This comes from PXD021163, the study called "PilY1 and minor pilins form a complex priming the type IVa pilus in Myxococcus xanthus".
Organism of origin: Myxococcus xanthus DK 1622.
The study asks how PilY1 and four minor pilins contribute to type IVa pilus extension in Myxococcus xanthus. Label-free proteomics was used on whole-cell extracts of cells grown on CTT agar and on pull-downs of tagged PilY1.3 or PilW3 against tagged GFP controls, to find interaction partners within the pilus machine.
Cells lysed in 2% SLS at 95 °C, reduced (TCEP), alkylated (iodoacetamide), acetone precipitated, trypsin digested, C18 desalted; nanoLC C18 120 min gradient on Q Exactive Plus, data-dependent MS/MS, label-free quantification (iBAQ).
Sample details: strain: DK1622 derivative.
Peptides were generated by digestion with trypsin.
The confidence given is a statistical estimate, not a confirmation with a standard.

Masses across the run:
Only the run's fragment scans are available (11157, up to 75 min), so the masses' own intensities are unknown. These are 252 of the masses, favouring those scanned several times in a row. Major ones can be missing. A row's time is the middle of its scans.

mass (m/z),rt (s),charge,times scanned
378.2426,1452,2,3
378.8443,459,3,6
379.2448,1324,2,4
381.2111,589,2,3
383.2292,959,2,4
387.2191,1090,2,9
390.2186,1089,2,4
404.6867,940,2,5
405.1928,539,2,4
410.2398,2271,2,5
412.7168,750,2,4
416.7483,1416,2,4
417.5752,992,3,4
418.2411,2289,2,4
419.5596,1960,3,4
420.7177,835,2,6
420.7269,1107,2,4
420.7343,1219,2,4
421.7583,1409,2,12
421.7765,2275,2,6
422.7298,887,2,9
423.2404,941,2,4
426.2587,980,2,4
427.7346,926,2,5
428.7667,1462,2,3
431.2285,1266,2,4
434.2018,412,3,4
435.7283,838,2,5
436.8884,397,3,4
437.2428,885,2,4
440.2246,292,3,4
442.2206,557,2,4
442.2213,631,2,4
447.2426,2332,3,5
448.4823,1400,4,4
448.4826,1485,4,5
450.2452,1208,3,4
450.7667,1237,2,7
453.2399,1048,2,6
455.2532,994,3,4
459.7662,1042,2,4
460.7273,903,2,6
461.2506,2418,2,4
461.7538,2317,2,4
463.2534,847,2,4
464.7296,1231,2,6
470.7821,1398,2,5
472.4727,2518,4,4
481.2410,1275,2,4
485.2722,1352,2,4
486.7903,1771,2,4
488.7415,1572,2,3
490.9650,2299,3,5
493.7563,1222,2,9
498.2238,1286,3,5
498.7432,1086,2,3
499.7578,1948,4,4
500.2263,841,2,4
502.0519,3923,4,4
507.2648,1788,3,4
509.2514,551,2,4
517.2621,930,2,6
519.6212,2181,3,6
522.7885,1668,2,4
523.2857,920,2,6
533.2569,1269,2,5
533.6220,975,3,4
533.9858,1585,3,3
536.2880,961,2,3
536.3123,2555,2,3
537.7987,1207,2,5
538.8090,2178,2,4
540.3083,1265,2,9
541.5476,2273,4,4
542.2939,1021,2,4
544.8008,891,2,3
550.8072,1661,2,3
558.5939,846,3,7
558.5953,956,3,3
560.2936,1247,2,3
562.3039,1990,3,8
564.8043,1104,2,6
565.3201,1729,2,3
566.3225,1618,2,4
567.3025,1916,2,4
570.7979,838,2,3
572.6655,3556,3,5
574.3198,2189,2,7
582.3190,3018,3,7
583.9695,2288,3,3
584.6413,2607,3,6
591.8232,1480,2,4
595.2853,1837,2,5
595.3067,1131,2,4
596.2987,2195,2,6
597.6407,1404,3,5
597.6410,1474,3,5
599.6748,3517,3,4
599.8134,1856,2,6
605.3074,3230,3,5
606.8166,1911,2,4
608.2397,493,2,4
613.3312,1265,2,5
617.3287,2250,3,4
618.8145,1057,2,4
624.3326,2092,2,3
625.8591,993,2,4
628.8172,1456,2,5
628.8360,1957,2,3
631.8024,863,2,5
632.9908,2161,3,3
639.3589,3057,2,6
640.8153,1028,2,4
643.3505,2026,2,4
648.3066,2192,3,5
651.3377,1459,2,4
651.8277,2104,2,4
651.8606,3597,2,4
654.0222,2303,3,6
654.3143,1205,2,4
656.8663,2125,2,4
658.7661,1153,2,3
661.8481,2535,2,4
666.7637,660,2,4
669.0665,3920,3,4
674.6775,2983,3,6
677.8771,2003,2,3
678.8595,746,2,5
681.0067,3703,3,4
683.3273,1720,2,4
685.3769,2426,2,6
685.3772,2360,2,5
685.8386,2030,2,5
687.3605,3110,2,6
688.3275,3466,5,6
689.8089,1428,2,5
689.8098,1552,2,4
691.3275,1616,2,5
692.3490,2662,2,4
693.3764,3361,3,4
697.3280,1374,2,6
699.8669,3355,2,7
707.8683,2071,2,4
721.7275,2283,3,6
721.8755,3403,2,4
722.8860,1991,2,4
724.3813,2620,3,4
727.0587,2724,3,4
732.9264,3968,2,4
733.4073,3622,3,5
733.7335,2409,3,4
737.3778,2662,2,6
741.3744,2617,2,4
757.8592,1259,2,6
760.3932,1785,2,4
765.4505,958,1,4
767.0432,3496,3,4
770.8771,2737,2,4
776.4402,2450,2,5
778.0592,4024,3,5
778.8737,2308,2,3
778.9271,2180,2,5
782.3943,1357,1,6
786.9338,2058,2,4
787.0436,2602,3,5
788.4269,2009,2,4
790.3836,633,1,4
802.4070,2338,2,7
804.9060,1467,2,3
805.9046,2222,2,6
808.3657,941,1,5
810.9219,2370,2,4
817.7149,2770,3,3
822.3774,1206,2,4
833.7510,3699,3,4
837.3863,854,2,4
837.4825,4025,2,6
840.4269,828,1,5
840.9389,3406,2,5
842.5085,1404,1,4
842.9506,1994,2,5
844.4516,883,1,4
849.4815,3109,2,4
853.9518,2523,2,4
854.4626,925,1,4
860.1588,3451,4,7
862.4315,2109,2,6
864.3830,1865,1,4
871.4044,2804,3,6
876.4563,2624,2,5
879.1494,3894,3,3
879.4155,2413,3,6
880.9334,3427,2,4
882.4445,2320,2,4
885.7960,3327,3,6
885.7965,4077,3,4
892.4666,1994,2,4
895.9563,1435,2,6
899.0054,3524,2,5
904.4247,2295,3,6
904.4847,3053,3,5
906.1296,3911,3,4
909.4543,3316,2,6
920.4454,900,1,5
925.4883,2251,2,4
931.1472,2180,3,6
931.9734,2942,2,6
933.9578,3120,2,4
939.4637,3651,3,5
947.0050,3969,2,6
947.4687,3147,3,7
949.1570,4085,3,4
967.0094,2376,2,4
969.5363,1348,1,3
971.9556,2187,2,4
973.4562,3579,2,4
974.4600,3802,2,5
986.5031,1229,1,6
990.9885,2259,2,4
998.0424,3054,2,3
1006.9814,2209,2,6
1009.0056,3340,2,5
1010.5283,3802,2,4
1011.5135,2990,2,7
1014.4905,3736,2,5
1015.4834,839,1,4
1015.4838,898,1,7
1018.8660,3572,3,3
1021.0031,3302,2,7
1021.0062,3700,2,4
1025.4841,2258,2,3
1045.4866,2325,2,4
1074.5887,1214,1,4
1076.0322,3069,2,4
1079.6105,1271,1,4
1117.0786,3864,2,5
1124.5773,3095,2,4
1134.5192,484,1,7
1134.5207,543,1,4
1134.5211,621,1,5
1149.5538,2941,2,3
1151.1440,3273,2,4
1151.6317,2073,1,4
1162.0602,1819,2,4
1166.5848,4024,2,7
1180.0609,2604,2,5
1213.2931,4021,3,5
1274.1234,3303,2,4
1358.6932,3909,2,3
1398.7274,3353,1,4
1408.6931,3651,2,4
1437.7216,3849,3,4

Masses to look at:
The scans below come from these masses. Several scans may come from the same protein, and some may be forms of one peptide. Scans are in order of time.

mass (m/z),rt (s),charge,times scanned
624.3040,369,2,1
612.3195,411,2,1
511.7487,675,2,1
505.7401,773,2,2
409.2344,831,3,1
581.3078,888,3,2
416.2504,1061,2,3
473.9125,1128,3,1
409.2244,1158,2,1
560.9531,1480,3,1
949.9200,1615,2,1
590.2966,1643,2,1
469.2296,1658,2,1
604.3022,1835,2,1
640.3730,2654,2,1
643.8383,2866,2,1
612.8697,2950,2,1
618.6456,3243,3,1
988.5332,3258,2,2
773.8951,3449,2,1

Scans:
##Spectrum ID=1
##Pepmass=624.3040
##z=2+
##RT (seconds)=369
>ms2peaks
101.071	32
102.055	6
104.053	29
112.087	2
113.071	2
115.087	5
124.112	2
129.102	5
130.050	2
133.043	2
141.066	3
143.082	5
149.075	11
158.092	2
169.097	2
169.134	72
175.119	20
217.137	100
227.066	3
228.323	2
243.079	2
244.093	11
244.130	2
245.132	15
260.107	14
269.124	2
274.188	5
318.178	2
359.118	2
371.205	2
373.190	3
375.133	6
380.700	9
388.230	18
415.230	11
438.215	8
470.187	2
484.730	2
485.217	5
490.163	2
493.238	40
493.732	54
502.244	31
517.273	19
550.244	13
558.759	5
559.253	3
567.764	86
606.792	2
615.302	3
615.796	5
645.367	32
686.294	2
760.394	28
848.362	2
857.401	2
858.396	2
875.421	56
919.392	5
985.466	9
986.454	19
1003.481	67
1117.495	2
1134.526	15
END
Sequence: IMQDDKENVR, near certain, 99%
Ions assigned: 175.119 (y(1) +R); 274.188 (y(2) +V); 388.230 (y(3) +N); 517.273 (y(4) +E); 645.367 (y(5) +K); 760.394 (y(6) +D); 380.700 (y(6)^2+); 875.421 (y(7) +D); 438.215 (y(7)^2+); 1003.481 (y(8) +Q); 502.244 (y(8)^2+); 1134.526 (y(9) +M); 567.764 (y(9)^2+); 245.132 (b(2) +IM); 373.190 (b(3) +Q); 158.092 (y(1)-NH3); 371.205 (y(3)-NH3); 858.396 (y(7)-NH3); 985.466 (y(8)-H2O); 986.454 (y(8)-NH3); 493.238 (y(8)-H2O^2+); 493.732 (y(8)-NH3^2+); 1117.495 (y(9)-NH3); 558.759 (y(9)-H2O^2+); 559.253 (y(9)-NH3^2+); 217.137 (a(2)); 615.302 (p-H2O^2+); 615.796 (p-NH3^2+); 244.093 (internal-QD); 244.130 (internal-DK); 260.107 (internal-MQ); 359.118 (internal-QDD); 375.133 (internal-MQD); 490.163 (internal-MQDD); 101.071 (Imm-Q); 102.055 (Imm-E); 104.053 (Imm-M); 112.087 (Imm-R-NH3)

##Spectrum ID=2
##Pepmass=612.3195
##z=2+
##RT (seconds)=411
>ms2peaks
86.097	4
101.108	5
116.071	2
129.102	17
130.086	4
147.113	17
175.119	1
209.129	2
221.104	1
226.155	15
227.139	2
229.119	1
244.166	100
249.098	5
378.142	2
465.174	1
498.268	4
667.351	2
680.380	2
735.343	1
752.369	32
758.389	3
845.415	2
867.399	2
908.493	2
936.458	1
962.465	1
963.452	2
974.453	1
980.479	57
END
Sequence: LDGPQRPTDPK, very likely, 90%
Ions assigned: 147.113 (y(1) +K); 244.166 (y(2) +P); 498.268 (y(9)^2+); 229.119 (b(2) +LD); 667.351 (b(6)); 980.479 (b(9) +PTD); 129.102 (y(1)-H2O); 130.086 (y(1)-NH3); 226.155 (y(2)-H2O); 227.139 (y(2)-NH3); 962.465 (b(9)-H2O); 963.452 (b(9)-NH3); 86.097 (Imm-L/I); 101.108 (Imm-K)

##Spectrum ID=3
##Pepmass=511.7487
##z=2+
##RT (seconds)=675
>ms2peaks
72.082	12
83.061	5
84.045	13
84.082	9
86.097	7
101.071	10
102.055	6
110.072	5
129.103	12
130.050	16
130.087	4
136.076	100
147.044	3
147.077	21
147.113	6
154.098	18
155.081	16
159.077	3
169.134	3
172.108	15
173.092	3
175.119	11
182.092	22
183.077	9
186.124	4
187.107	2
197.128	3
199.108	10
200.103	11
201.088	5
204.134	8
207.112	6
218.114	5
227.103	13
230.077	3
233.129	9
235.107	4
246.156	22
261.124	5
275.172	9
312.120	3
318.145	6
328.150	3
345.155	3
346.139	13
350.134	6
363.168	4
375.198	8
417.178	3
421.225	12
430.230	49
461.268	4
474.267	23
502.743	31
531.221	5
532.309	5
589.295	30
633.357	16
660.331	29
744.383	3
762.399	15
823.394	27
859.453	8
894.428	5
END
Sequence: QAYADVEAR, near certain, 99%
Ions assigned: 175.119 (y(1) +R); 246.156 (y(2) +A); 375.198 (y(3) +E); 474.267 (y(4) +V); 589.295 (y(5) +D); 660.331 (y(6) +A); 823.394 (y(7) +Y); 894.428 (y(8) +A); 200.103 (b(2) +QA); 363.168 (b(3) +Y); 182.092 (b(2)-H2O); 183.077 (b(2)-NH3); 345.155 (b(3)-H2O); 346.139 (b(3)-NH3); 417.178 (b(4)-NH3); 531.221 (b(5)-H2O); 101.071 (a(1)); 172.108 (a(2)); 502.743 (p-H2O^2+); 173.092 (internal-EA-CO); 201.088 (internal-EA); 207.112 (internal-AY-CO); 235.107 (internal-AY); 350.134 (internal-YAD); 72.082 (Imm-V); 84.045 (Imm-E-H2O); 102.055 (Imm-E); 136.076 (Imm-Y)
Likely also present: YPETASVAGK, charge 2, m/z 511.76; its peaks: 147.113 (y(1)); 204.134 (y(2)); 261.124 (b(2)); 275.172 (y(3)); 532.309 (y(6)); 633.357 (y(7)); 762.399 (y(8)); 859.453 (y(9))

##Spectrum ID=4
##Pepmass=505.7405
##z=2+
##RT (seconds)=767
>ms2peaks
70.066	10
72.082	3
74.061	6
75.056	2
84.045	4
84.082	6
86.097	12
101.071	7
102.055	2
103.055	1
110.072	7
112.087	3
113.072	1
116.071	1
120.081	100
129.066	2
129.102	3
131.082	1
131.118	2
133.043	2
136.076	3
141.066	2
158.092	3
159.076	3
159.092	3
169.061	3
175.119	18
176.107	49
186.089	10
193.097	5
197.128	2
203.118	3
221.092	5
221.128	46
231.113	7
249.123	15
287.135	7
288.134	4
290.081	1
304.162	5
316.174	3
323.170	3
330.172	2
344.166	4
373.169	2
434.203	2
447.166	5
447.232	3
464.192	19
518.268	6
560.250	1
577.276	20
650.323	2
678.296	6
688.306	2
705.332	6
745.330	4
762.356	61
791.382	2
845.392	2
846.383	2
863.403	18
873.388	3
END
Sequence: FTGQIC[+57.0215]ER, near certain, 99%
Ions assigned: 175.119 (y(1) +R); 304.162 (y(2) +E); 464.192 (y(3) +C[+57.0215]); 577.276 (y(4) +I); 705.332 (y(5) +Q); 762.356 (y(6) +G); 863.403 (y(7) +T); 249.123 (b(2) +FT); 434.203 (b(4) +GQ); 158.092 (y(1)-NH3); 287.135 (y(2)-NH3); 447.166 (y(3)-NH3); 560.250 (y(4)-NH3); 688.306 (y(5)-NH3); 344.166 (y(5)-H2O^2+); 745.330 (y(6)-NH3); 373.169 (y(6)-NH3^2+); 845.392 (y(7)-H2O); 846.383 (y(7)-NH3); 231.113 (b(2)-H2O); 288.134 (b(3)-H2O); 221.128 (a(2)); 131.082 (internal-TG-CO); 141.066 (internal-TG-H2O); 159.076 (internal-TG); 186.089 (internal-GQ); 290.081 (internal-C[+57.0215]E); 74.061 (Imm-T); 84.045 (Imm-E-H2O); 86.097 (Imm-L/I); 101.071 (Imm-Q); 102.055 (Imm-E); 112.087 (Imm-R-NH3); 120.081 (Imm-F); 133.043 (Imm-C(cam))

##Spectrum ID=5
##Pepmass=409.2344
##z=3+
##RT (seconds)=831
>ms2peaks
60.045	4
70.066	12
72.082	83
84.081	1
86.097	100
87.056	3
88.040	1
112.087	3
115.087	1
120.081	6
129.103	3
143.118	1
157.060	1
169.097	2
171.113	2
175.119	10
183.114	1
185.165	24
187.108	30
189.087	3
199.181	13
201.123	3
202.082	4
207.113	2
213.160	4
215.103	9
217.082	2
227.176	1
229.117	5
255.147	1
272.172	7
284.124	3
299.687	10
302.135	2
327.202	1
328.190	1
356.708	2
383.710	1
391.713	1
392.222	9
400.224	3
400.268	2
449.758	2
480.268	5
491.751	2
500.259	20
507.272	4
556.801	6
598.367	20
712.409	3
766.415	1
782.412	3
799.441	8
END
Sequence: VLDVSNPTKPR, near certain, 99%
Ions assigned: 175.119 (y(1) +R); 272.172 (y(2) +P); 400.268 (y(3) +K); 598.367 (y(5) +PT); 299.687 (y(5)^2+); 712.409 (y(6) +N); 356.708 (y(6)^2+); 799.441 (y(7) +S); 400.224 (y(7)^2+); 449.758 (y(8)^2+ +V); 507.272 (y(9)^2+ +D); 213.160 (b(2) +VL); 328.190 (b(3) +D); 255.147 (y(2)-NH3); 782.412 (y(7)-NH3); 391.713 (y(7)-NH3^2+); 185.165 (a(2)); 169.097 (internal-VS-H2O); 187.108 (internal-VS); 201.123 (internal-LD-CO); 202.082 (internal-SN); 215.103 (internal-DV); 229.117 (internal-LD); 284.124 (internal-DVS-H2O); 302.135 (internal-DVS); 327.202 (internal-PTK); 60.045 (Imm-S); 70.066 (Imm-P); 72.082 (Imm-V); 84.081 (Imm-K-NH3); 86.097 (Imm-L/I); 87.056 (Imm-N); 88.040 (Imm-D); 112.087 (Imm-R-NH3)

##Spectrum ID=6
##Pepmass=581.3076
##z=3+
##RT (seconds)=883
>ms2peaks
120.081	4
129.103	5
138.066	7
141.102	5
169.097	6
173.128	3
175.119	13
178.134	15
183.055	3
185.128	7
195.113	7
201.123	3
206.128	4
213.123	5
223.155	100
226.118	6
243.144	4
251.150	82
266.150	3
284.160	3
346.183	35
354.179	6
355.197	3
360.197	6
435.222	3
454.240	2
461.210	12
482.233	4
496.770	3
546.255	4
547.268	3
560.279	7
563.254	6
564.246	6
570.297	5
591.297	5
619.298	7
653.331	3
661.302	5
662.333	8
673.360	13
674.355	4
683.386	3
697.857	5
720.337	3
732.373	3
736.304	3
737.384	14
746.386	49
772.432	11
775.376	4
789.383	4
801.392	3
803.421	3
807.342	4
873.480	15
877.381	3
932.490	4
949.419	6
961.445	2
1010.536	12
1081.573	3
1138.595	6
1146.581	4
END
Sequence: HLPAGQGAHTVLVDGNR, near certain, 99%
Ions assigned: 175.119 (y(1) +R); 346.183 (y(3) +GN); 461.210 (y(4) +D); 560.279 (y(5) +V); 673.360 (y(6) +L); 772.432 (y(7) +V); 873.480 (y(8) +T); 1010.536 (y(9) +H); 1081.573 (y(10) +A); 1138.595 (y(11) +G); 697.857 (y(14)^2+ +AGQ); 746.386 (y(15)^2+ +P); 251.150 (b(2) +HL); 732.373 (b(8)); 435.222 (b(9)^2+ +H); 496.770 (y(9)-H2O^2+); 653.331 (y(13)-H2O^2+); 737.384 (y(15)-H2O^2+); 223.155 (a(2)); 141.102 (internal-PA-CO); 169.097 (internal-PA); 173.128 (internal-TV-CO); 201.123 (internal-TV); 226.118 (internal-PAG); 354.179 (internal-PAGQ); 482.233 (internal-PAGQGA)

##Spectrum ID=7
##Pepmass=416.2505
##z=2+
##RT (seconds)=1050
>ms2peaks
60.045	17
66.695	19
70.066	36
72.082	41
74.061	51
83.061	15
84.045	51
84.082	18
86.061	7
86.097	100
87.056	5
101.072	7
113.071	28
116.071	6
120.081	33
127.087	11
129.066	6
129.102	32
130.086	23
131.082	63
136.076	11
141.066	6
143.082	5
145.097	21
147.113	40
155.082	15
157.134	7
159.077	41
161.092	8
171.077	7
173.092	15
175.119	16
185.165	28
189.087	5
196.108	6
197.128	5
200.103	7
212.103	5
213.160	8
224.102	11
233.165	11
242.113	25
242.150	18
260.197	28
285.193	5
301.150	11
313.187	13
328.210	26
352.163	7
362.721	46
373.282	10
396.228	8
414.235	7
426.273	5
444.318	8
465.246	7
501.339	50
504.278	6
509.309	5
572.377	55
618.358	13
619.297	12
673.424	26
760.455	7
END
Sequence: ASTAGALLK, near certain, 99%
Ions assigned: 147.113 (y(1) +K); 260.197 (y(2) +L); 373.282 (y(3) +L); 444.318 (y(4) +A); 501.339 (y(5) +G); 572.377 (y(6) +A); 673.424 (y(7) +T); 760.455 (y(8) +S); 159.077 (b(2) +AS); 129.102 (y(1)-H2O); 130.086 (y(1)-NH3); 328.210 (y(7)-H2O^2+); 141.066 (b(2)-H2O); 242.113 (b(3)-H2O); 131.082 (a(2)); 101.072 (internal-AG-CO); 129.066 (internal-AG); 145.097 (internal-TA-CO); 155.082 (internal-TA-H2O); 161.092 (internal-ST-CO); 171.077 (internal-ST-H2O); 173.092 (internal-TA); 189.087 (internal-ST); 200.103 (internal-AGA); 242.150 (internal-GAL); 301.150 (internal-TAGA); 313.187 (internal-AGAL); 60.045 (Imm-S); 74.061 (Imm-T); 84.082 (Imm-K-NH3); 86.097 (Imm-L/I)

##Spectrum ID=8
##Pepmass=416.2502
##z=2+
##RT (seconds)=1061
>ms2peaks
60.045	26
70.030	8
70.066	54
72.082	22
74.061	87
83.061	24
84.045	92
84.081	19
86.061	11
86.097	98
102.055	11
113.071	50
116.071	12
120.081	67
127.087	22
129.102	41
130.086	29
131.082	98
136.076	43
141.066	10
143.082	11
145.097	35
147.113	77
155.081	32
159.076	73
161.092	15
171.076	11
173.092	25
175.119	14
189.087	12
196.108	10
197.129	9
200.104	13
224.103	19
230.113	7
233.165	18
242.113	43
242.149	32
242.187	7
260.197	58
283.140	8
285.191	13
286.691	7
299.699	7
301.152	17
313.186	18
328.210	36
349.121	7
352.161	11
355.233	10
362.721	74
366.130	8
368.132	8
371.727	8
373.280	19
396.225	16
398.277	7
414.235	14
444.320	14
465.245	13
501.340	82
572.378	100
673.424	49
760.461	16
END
The same precursor as scan 7 and at about the same time. Recurring here: that scan's y(1), y(2), y(3), y(4), y(5), y(6), y(7) and y(8).
Sequence: ASTAGALLK, near certain, 99%
Ions assigned: 147.113 (y(1) +K); 260.197 (y(2) +L); 373.280 (y(3) +L); 444.320 (y(4) +A); 501.340 (y(5) +G); 572.378 (y(6) +A); 286.691 (y(6)^2+); 673.424 (y(7) +T); 760.461 (y(8) +S); 159.076 (b(2) +AS); 129.102 (y(1)-H2O); 130.086 (y(1)-NH3); 242.187 (y(2)-H2O); 328.210 (y(7)-H2O^2+); 371.727 (y(8)-H2O^2+); 141.066 (b(2)-H2O); 242.113 (b(3)-H2O); 131.082 (a(2)); 145.097 (internal-TA-CO); 155.081 (internal-TA-H2O); 161.092 (internal-ST-CO); 171.076 (internal-ST-H2O); 173.092 (internal-TA); 189.087 (internal-ST); 200.104 (internal-AGA); 230.113 (internal-TAG); 242.149 (internal-GAL); 301.152 (internal-TAGA); 313.186 (internal-AGAL); 355.233 (internal-GALL); 60.045 (Imm-S); 74.061 (Imm-T); 84.081 (Imm-K-NH3); 86.097 (Imm-L/I)

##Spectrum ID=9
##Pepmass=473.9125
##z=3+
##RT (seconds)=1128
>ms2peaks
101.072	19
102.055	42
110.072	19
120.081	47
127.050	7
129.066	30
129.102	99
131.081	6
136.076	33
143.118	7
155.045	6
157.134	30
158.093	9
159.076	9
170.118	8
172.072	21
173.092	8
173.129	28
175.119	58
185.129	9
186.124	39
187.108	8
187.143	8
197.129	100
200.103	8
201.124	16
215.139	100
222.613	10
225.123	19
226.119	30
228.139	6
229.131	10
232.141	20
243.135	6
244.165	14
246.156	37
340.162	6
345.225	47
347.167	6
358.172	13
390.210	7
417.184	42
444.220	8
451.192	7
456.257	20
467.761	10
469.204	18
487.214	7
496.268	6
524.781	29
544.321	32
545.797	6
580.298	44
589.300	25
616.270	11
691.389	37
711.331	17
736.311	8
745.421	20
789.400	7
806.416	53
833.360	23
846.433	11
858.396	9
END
Sequence: EIEGGKDFAQVAR, near certain, 99%
Ions assigned: 175.119 (y(1) +R); 246.156 (y(2) +A); 345.225 (y(3) +V); 544.321 (y(5) +AQ); 691.389 (y(6) +F); 806.416 (y(7) +D); 467.761 (y(8)^2+ +K); 496.268 (y(9)^2+ +G); 524.781 (y(10)^2+ +G); 589.300 (y(11)^2+ +E); 243.135 (b(2) +EI); 158.093 (y(1)-NH3); 229.131 (y(2)-NH3); 456.257 (y(4)-NH3); 580.298 (y(11)-H2O^2+); 225.123 (b(2)-H2O); 711.331 (b(7)-H2O); 858.396 (b(8)-H2O); 102.055 (a(1)); 215.139 (a(2)); 186.124 (internal-GK); 200.103 (internal-AQ); 358.172 (internal-GGKD); 101.072 (Imm-Q); 120.081 (Imm-F)

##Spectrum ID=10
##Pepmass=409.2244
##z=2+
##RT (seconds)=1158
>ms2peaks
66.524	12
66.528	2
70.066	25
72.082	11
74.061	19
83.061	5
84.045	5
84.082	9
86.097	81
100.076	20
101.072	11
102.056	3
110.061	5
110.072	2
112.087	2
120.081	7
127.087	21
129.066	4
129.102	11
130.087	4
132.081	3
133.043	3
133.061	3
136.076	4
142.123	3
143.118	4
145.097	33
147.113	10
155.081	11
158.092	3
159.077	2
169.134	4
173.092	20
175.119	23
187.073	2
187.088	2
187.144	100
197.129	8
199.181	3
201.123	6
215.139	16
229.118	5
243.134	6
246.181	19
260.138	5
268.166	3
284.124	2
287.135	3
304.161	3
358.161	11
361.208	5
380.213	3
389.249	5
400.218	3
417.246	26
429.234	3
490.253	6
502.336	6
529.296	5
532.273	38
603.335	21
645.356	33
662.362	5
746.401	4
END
Sequence: ATLDLER, near certain, 99%
Ions assigned: 175.119 (y(1) +R); 304.161 (y(2) +E); 417.246 (y(3) +L); 532.273 (y(4) +D); 645.356 (y(5) +L); 746.401 (y(6) +T); 173.092 (b(2) +AT); 158.092 (y(1)-NH3); 287.135 (y(2)-NH3); 155.081 (b(2)-H2O); 268.166 (b(3)-H2O); 145.097 (a(2)); 400.218 (p-H2O^2+); 358.161 (internal-DLE); 74.061 (Imm-T); 84.045 (Imm-E-H2O); 86.097 (Imm-L/I); 102.056 (Imm-E); 112.087 (Imm-R-NH3)

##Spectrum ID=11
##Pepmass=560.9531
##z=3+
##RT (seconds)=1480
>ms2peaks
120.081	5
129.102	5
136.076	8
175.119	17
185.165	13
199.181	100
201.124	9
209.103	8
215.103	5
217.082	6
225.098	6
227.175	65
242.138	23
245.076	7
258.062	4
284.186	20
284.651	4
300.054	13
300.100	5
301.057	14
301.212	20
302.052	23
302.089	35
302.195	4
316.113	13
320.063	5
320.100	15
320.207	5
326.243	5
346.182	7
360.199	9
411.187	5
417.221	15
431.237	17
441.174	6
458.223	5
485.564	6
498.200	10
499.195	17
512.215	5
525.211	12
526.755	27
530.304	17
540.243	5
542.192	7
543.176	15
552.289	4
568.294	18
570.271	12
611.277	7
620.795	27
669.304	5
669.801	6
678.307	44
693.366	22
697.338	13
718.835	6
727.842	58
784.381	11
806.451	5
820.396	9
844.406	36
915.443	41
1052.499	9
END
Sequence: LLVDTSHAFEHAGQR, near certain, 99%
Ions assigned: 175.119 (y(1) +R); 360.199 (y(3) +GQ); 431.237 (y(4) +A); 568.294 (y(5) +H); 284.651 (y(5)^2+); 697.338 (y(6) +E); 844.406 (y(7) +F); 915.443 (y(8) +A); 458.223 (y(8)^2+); 1052.499 (y(9) +H); 526.755 (y(9)^2+); 570.271 (y(10)^2+ +S); 620.795 (y(11)^2+ +T); 678.307 (y(12)^2+ +D); 727.842 (y(13)^2+ +V); 485.564 (y(13)^3+); 784.381 (y(14)^2+ +L); 227.175 (b(2) +LL); 326.243 (b(3) +V); 669.304 (y(12)-H2O^2+); 669.801 (y(12)-NH3^2+); 718.835 (y(13)-H2O^2+); 199.181 (a(2)); 209.103 (internal-HA); 215.103 (internal-VD); 217.082 (internal-DT); 225.098 (internal-SH); 441.174 (internal-DTSH); 120.081 (Imm-F)

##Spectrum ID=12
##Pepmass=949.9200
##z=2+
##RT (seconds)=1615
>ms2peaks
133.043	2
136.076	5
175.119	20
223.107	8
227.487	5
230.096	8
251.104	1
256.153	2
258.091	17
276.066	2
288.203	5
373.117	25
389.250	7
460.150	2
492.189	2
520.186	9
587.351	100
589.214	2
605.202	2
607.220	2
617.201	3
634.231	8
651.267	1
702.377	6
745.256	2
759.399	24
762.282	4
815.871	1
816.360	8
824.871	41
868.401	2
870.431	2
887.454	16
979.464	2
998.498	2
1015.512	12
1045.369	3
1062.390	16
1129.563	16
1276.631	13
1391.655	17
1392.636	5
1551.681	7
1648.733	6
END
Sequence: YSPC[+57.0215]DFNQQGDPTTIR, near certain, 99%
Ions assigned: 175.119 (y(1) +R); 288.203 (y(2) +I); 389.250 (y(3) +T); 587.351 (y(5) +PT); 702.377 (y(6) +D); 759.399 (y(7) +G); 887.454 (y(8) +Q); 1015.512 (y(9) +Q); 1129.563 (y(10) +N); 1276.631 (y(11) +F); 1391.655 (y(12) +D); 1551.681 (y(13) +C[+57.0215]); 1648.733 (y(14) +P); 824.871 (y(14)^2+); 868.401 (y(15)^2+ +S); 251.104 (b(2) +YS); 870.431 (y(8)-NH3); 998.498 (y(9)-NH3); 815.871 (y(14)-H2O^2+); 816.360 (y(14)-NH3^2+); 605.202 (b(5)-H2O); 223.107 (a(2)); 230.096 (internal-PC[+57.0215]-CO); 258.091 (internal-PC[+57.0215]); 276.066 (internal-C[+57.0215]D); 373.117 (internal-PC[+57.0215]D); 460.150 (internal-SPC[+57.0215]D); 520.186 (internal-PC[+57.0215]DF); 634.231 (internal-PC[+57.0215]DFN); 762.282 (internal-PC[+57.0215]DFNQ); 133.043 (Imm-C(cam)); 136.076 (Imm-Y)

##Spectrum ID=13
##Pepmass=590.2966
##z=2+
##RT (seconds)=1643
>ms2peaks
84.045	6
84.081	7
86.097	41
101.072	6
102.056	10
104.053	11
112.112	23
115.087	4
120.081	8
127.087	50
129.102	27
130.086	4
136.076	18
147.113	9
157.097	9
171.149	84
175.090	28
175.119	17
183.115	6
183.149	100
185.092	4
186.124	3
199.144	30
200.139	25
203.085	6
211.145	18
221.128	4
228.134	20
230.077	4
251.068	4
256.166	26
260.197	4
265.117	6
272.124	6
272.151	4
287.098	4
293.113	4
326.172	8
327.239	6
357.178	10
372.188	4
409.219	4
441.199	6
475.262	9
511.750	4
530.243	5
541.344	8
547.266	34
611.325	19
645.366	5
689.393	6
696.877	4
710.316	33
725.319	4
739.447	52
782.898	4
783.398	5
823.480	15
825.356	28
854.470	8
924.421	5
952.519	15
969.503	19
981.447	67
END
Sequence: VVGVDYPMSGR, near certain, 99%
Ions assigned: 175.119 (y(1) +R); 547.266 (y(5)); 825.356 (y(7) +DY); 924.421 (y(8) +V); 981.447 (y(9) +G); 199.144 (b(2) +VV); 256.166 (b(3) +G); 530.243 (y(5)-NH3); 171.149 (a(2)); 272.124 (internal-GVD); 104.053 (Imm-M); 136.076 (Imm-Y)

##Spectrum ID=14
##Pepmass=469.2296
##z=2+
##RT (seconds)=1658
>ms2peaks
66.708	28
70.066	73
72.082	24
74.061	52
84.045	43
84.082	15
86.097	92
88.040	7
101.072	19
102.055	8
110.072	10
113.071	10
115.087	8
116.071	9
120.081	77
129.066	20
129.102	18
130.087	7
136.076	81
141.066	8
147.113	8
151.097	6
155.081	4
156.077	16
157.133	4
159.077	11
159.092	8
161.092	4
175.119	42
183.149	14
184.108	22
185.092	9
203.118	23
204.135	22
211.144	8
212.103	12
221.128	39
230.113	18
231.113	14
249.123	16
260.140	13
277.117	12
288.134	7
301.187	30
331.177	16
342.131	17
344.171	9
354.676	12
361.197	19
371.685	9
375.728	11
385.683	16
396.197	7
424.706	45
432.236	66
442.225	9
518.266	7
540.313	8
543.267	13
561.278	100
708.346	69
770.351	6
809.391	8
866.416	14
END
Sequence: AGTFEAWR, near certain, 99%
Ions assigned: 175.119 (y(1) +R); 361.197 (y(2) +W); 432.236 (y(3) +A); 561.278 (y(4) +E); 708.346 (y(5) +F); 354.676 (y(5)^2+); 809.391 (y(6) +T); 866.416 (y(7) +G); 129.066 (b(2) +AG); 230.113 (b(3) +T); 344.171 (y(2)-NH3); 543.267 (y(4)-H2O); 396.197 (y(6)-H2O^2+); 424.706 (y(7)-H2O^2+); 212.103 (b(3)-H2O); 101.072 (a(2)); 74.061 (Imm-T); 84.045 (Imm-E-H2O); 102.055 (Imm-E); 120.081 (Imm-F); 159.092 (Imm-W)

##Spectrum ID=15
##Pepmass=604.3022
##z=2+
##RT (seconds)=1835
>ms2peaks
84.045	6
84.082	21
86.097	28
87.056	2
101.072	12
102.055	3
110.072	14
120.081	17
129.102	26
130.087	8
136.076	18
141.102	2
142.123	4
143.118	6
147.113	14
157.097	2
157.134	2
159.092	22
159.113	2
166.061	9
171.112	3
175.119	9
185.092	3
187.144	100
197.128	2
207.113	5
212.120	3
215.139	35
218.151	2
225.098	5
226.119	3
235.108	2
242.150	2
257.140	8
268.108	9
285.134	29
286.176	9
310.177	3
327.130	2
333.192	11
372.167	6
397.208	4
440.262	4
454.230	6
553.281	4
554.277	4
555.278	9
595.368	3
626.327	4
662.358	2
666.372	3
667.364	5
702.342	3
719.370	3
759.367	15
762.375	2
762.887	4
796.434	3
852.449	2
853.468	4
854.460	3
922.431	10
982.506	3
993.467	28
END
Sequence: TIAYGFTGSYK, near certain, 99%
Ions assigned: 147.113 (y(1) +K); 310.177 (y(2) +Y); 397.208 (y(3) +S); 454.230 (y(4) +G); 555.278 (y(5) +T); 702.342 (y(6) +F); 759.367 (y(7) +G); 922.431 (y(8) +Y); 993.467 (y(9) +A); 215.139 (b(2) +TI); 286.176 (b(3) +A); 129.102 (y(1)-H2O); 130.087 (y(1)-NH3); 197.128 (b(2)-H2O); 187.144 (a(2)); 207.113 (internal-AY-CO); 235.108 (internal-AY); 84.082 (Imm-K-NH3); 86.097 (Imm-L/I); 120.081 (Imm-F); 136.076 (Imm-Y)

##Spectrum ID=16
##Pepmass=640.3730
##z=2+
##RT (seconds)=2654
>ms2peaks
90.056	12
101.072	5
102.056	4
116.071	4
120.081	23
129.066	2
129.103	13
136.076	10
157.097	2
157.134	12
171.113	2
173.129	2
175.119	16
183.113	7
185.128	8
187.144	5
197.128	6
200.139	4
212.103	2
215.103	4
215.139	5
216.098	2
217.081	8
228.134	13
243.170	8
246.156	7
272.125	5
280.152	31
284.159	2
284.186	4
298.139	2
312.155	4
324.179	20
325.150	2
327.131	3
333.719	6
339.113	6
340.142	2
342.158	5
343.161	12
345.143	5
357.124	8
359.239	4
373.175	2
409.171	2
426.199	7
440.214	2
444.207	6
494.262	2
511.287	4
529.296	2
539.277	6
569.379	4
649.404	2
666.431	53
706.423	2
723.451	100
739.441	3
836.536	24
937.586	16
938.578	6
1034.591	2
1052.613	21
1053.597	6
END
Sequence: AGVDTLGPPLLAR, near certain, 99%
Ions assigned: 175.119 (y(1) +R); 246.156 (y(2) +A); 359.239 (y(3) +L); 569.379 (y(5) +PL); 666.431 (y(6) +P); 333.719 (y(6)^2+); 723.451 (y(7) +G); 836.536 (y(8) +L); 937.586 (y(9) +T); 1052.613 (y(10) +D); 129.066 (b(2) +AG); 228.134 (b(3) +V); 343.161 (b(4) +D); 444.207 (b(5) +T); 1034.591 (b(11)); 649.404 (y(6)-NH3); 706.423 (y(7)-NH3); 325.150 (b(4)-H2O); 426.199 (b(5)-H2O); 539.277 (b(6)-H2O); 101.072 (a(2)); 200.139 (a(3)); 129.103 (internal-GV-CO); 157.097 (internal-GV); 157.134 (internal-LA-CO); 171.113 (internal-LG); 185.128 (internal-LA); 187.144 (internal-TL-CO); 197.128 (internal-TL-H2O); 215.103 (internal-VD); 215.139 (internal-TL); 217.081 (internal-DT); 272.125 (internal-GVD); 373.175 (internal-GVDT)

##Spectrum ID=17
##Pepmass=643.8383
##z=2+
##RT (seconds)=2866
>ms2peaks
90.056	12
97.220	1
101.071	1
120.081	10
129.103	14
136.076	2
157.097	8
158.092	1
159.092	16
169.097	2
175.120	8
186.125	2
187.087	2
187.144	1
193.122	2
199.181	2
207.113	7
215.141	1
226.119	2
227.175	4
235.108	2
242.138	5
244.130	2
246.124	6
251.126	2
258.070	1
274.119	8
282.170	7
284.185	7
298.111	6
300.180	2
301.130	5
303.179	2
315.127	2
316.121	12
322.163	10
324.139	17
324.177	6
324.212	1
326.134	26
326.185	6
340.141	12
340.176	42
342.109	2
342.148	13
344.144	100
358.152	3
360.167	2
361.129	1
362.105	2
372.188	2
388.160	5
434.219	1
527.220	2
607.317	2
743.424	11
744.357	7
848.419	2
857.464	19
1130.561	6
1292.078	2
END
Sequence: GVSWNVPIMGAR, near certain, 99%
Ions assigned: 175.120 (y(1) +R); 303.179 (y(3) +GA); 434.219 (y(4) +M); 743.424 (y(7) +VPI); 857.464 (y(8) +N); 157.097 (b(2) +GV); 244.130 (b(3) +S); 158.092 (y(1)-NH3); 226.119 (b(3)-H2O); 527.220 (b(5)-NH3); 129.103 (a(2)); 159.092 (Imm-W)

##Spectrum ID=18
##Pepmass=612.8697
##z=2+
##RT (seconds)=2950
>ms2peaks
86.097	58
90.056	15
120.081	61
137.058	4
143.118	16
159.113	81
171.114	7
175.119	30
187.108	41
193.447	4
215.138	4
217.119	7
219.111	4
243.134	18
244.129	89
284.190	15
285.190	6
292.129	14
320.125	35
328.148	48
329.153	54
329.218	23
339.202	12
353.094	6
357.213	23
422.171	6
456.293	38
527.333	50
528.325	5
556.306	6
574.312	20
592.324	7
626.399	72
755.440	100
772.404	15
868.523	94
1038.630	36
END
Sequence: SVGLLEVAPALR, near certain, 99%
Ions assigned: 175.119 (y(1) +R); 456.293 (y(4) +PAL); 527.333 (y(5) +A); 626.399 (y(6) +V); 755.440 (y(7) +E); 868.523 (y(8) +L); 1038.630 (y(10) +GL); 187.108 (b(2) +SV); 244.129 (b(3) +G); 357.213 (b(4) +L); 339.202 (b(4)-H2O); 159.113 (a(2)); 329.218 (a(4)); 143.118 (internal-GL-CO); 171.114 (internal-GL); 215.138 (internal-LE-CO); 243.134 (internal-LE); 86.097 (Imm-L/I)

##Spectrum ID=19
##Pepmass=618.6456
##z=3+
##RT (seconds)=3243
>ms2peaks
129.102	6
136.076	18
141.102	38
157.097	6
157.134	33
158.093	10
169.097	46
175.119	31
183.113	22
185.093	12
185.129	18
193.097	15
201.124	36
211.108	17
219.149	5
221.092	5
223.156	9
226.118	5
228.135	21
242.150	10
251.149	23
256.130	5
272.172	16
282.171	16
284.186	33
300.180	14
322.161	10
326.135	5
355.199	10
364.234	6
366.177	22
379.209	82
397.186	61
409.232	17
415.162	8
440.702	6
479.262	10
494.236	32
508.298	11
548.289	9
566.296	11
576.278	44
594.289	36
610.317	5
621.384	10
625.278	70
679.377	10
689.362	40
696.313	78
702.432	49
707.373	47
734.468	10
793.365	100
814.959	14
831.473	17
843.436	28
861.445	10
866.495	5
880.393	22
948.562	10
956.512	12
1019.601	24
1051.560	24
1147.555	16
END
Sequence: EVDIHLPGLSPAMDGFR, near certain, 99%
Ions assigned: 175.119 (y(1) +R); 379.209 (y(3) +GF); 494.236 (y(4) +D); 625.278 (y(5) +M); 696.313 (y(6) +A); 793.365 (y(7) +P); 397.186 (y(7)^2+); 880.393 (y(8) +S); 440.702 (y(8)^2+); 1147.555 (y(11) +PGL); 594.289 (b(5)); 707.373 (b(6) +L); 861.445 (b(8) +PG); 158.093 (y(1)-NH3); 211.108 (b(2)-H2O); 326.135 (b(3)-H2O); 576.278 (b(5)-H2O); 689.362 (b(6)-H2O); 843.436 (b(8)-H2O); 956.512 (b(9)-H2O); 201.124 (a(2)); 566.296 (a(5)); 679.377 (a(6)); 141.102 (internal-PA-CO); 157.097 (internal-SP-CO); 169.097 (internal-PA); 185.093 (internal-SP); 223.156 (internal-IH-CO); 251.149 (internal-IH); 256.130 (internal-SPA); 355.199 (internal-PGLS); 364.234 (internal-IHL); 366.177 (internal-DIH); 415.162 (internal-PAMD); 479.262 (internal-DIHL)

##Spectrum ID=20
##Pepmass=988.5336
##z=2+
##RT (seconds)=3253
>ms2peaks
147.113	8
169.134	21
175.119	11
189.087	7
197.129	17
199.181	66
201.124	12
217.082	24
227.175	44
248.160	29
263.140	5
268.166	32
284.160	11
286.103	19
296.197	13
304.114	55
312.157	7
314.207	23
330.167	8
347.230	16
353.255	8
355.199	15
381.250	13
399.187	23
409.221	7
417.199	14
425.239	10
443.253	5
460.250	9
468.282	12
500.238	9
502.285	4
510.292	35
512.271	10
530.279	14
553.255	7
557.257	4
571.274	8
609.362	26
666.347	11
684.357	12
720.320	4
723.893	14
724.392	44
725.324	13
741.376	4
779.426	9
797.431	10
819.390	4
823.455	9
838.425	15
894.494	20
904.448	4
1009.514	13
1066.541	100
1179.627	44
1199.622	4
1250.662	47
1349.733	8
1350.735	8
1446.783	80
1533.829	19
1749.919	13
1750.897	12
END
Sequence: LISESPVALGDAVDVYVTK, near certain, 99%
Ions assigned: 147.113 (y(1) +K); 248.160 (y(2) +T); 347.230 (y(3) +V); 510.292 (y(4) +Y); 609.362 (y(5) +V); 724.392 (y(6) +D); 823.455 (y(7) +V); 894.494 (y(8) +A); 1009.514 (y(9) +D); 1066.541 (y(10) +G); 1179.627 (y(11) +L); 1250.662 (y(12) +A); 1349.733 (y(13) +V); 1446.783 (y(14) +P); 723.893 (y(14)^2+); 1533.829 (y(15) +S); 227.175 (b(2) +LI); 314.207 (b(3) +S); 443.253 (b(4) +E); 530.279 (b(5) +S); 797.431 (b(8) +PVA); 296.197 (b(3)-H2O); 425.239 (b(4)-H2O); 512.271 (b(5)-H2O); 779.426 (b(8)-H2O); 199.181 (a(2)); 502.285 (a(5)); 169.134 (internal-PV-CO); 189.087 (internal-SE-CO); 197.129 (internal-PV); 201.124 (internal-IS); 217.082 (internal-SE); 263.140 (internal-VY); 268.166 (internal-PVA); 284.160 (internal-SPV); 286.103 (internal-SES-H2O); 304.114 (internal-SES); 312.157 (internal-ISE-H2O); 330.167 (internal-ISE); 355.199 (internal-SPVA); 381.250 (internal-PVAL); 417.199 (internal-ISES); 1350.735 (y(13) isotope)

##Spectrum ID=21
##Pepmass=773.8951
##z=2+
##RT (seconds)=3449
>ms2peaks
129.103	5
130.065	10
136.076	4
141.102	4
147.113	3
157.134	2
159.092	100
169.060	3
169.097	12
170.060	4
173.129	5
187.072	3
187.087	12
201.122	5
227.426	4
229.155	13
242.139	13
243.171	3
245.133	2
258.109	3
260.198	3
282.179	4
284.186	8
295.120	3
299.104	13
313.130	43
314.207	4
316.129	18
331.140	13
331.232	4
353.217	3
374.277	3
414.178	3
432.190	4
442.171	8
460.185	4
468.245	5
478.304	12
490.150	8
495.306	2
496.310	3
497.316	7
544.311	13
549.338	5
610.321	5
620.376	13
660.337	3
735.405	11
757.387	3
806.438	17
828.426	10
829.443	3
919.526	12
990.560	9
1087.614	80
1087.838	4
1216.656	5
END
Sequence: GSWEPALADAAFALK, near certain, 99%
Ions assigned: 147.113 (y(1) +K); 260.198 (y(2) +L); 331.232 (y(3) +A); 478.304 (y(4) +F); 549.338 (y(5) +A); 620.376 (y(6) +A); 735.405 (y(7) +D); 806.438 (y(8) +A); 919.526 (y(9) +L); 990.560 (y(10) +A); 1087.614 (y(11) +P); 544.311 (y(11)^2+); 1216.656 (y(12) +E); 331.140 (b(3) +GSW); 460.185 (b(4) +E); 129.103 (y(1)-H2O); 243.171 (y(2)-NH3); 314.207 (y(3)-NH3); 313.130 (b(3)-H2O); 442.171 (b(4)-H2O); 432.190 (a(4)); 141.102 (internal-PA-CO); 169.097 (internal-PA); 187.072 (internal-AD); 258.109 (internal-ADA); 282.179 (internal-PAL); 316.129 (internal-WE); 353.217 (internal-PALA); 468.245 (internal-PALAD); 159.092 (Imm-W)

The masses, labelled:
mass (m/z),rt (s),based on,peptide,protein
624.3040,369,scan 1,IMQDDKENVR,Membrane protein (Q1CY80)
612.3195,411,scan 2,LDGPQRPTDPK,cglB
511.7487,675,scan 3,QAYADVEAR,Ser/Thr protein phosphatase family protein (Q1CYL6)
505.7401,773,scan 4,FTGQIC[+57.0215]ER,cglB
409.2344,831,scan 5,VLDVSNPTKPR,Lipoprotein (Q1D1M8)
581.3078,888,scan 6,HLPAGQGAHTVLVDGNR,Lipoprotein (Q1D1M8)
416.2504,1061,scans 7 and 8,ASTAGALLK,cglB
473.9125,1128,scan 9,EIEGGKDFAQVAR,Periplasmic chaperone PpiD (Q1D910)
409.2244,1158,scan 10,ATLDLER,selD
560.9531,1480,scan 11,LLVDTSHAFEHAGQR,Ser/Thr protein phosphatase family protein (Q1CYL6)
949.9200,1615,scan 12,YSPC[+57.0215]DFNQQGDPTTIR,Lipoprotein (Q1D1M8)
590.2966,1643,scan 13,VVGVDYPMSGR,Ser/Thr protein phosphatase family protein (Q1CYL6)
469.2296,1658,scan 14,AGTFEAWR,Lipoprotein (Q1D1M8)
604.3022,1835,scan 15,TIAYGFTGSYK,Membrane protein (Q1CY80)
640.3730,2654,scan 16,AGVDTLGPPLLAR,TonB dependent receptor (Q1CXP0)
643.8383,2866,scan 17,GVSWNVPIMGAR,Lipoprotein (Q1D4A6)
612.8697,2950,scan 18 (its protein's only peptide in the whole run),SVGLLEVAPALR,Haem-binding uptake Tiki superfamily ChaN domain-containing protein (Q1D115) (rests on one peptide)
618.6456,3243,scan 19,EVDIHLPGLSPAMDGFR,Ser/Thr protein phosphatase family protein (Q1CYL6)
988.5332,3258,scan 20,LISESPVALGDAVDVYVTK,Lipoprotein (Q1D1M8)
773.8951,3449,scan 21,GSWEPALADAAFALK,Periplasmic chaperone PpiD (Q1D910)

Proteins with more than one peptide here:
- Scans 1 and 15: 2 peptides of Membrane protein (MXAN_6520, Q1CY80). These scans cover residues 101-110 and 248-258 of its 894 residues.
- Scans 2, 4, 7 and 8: 3 peptides of Adventurous gliding motility protein CglB (cglB, Q1D7V5). These scans cover residues 137-145, 352-362 and 389-396 of its 416 residues.
- Scans 3, 11, 13 and 19: 4 peptides of Ser/Thr protein phosphatase family protein (MXAN_6383, Q1CYL6). These scans cover residues 169-185, 265-273, 279-293 and 296-306 of its 426 residues.
- Scans 5, 6, 12, 14 and 20: 5 peptides of Lipoprotein (MXAN_5293, Q1D1M8). These scans cover residues 77-92, 213-220, 236-254, 333-349 and 502-512 of its 561 residues.
- Scans 9 and 21: 2 peptides of Periplasmic chaperone PpiD (MXAN_2644, Q1D910). These scans cover residues 277-289 and 310-324 of its 524 residues.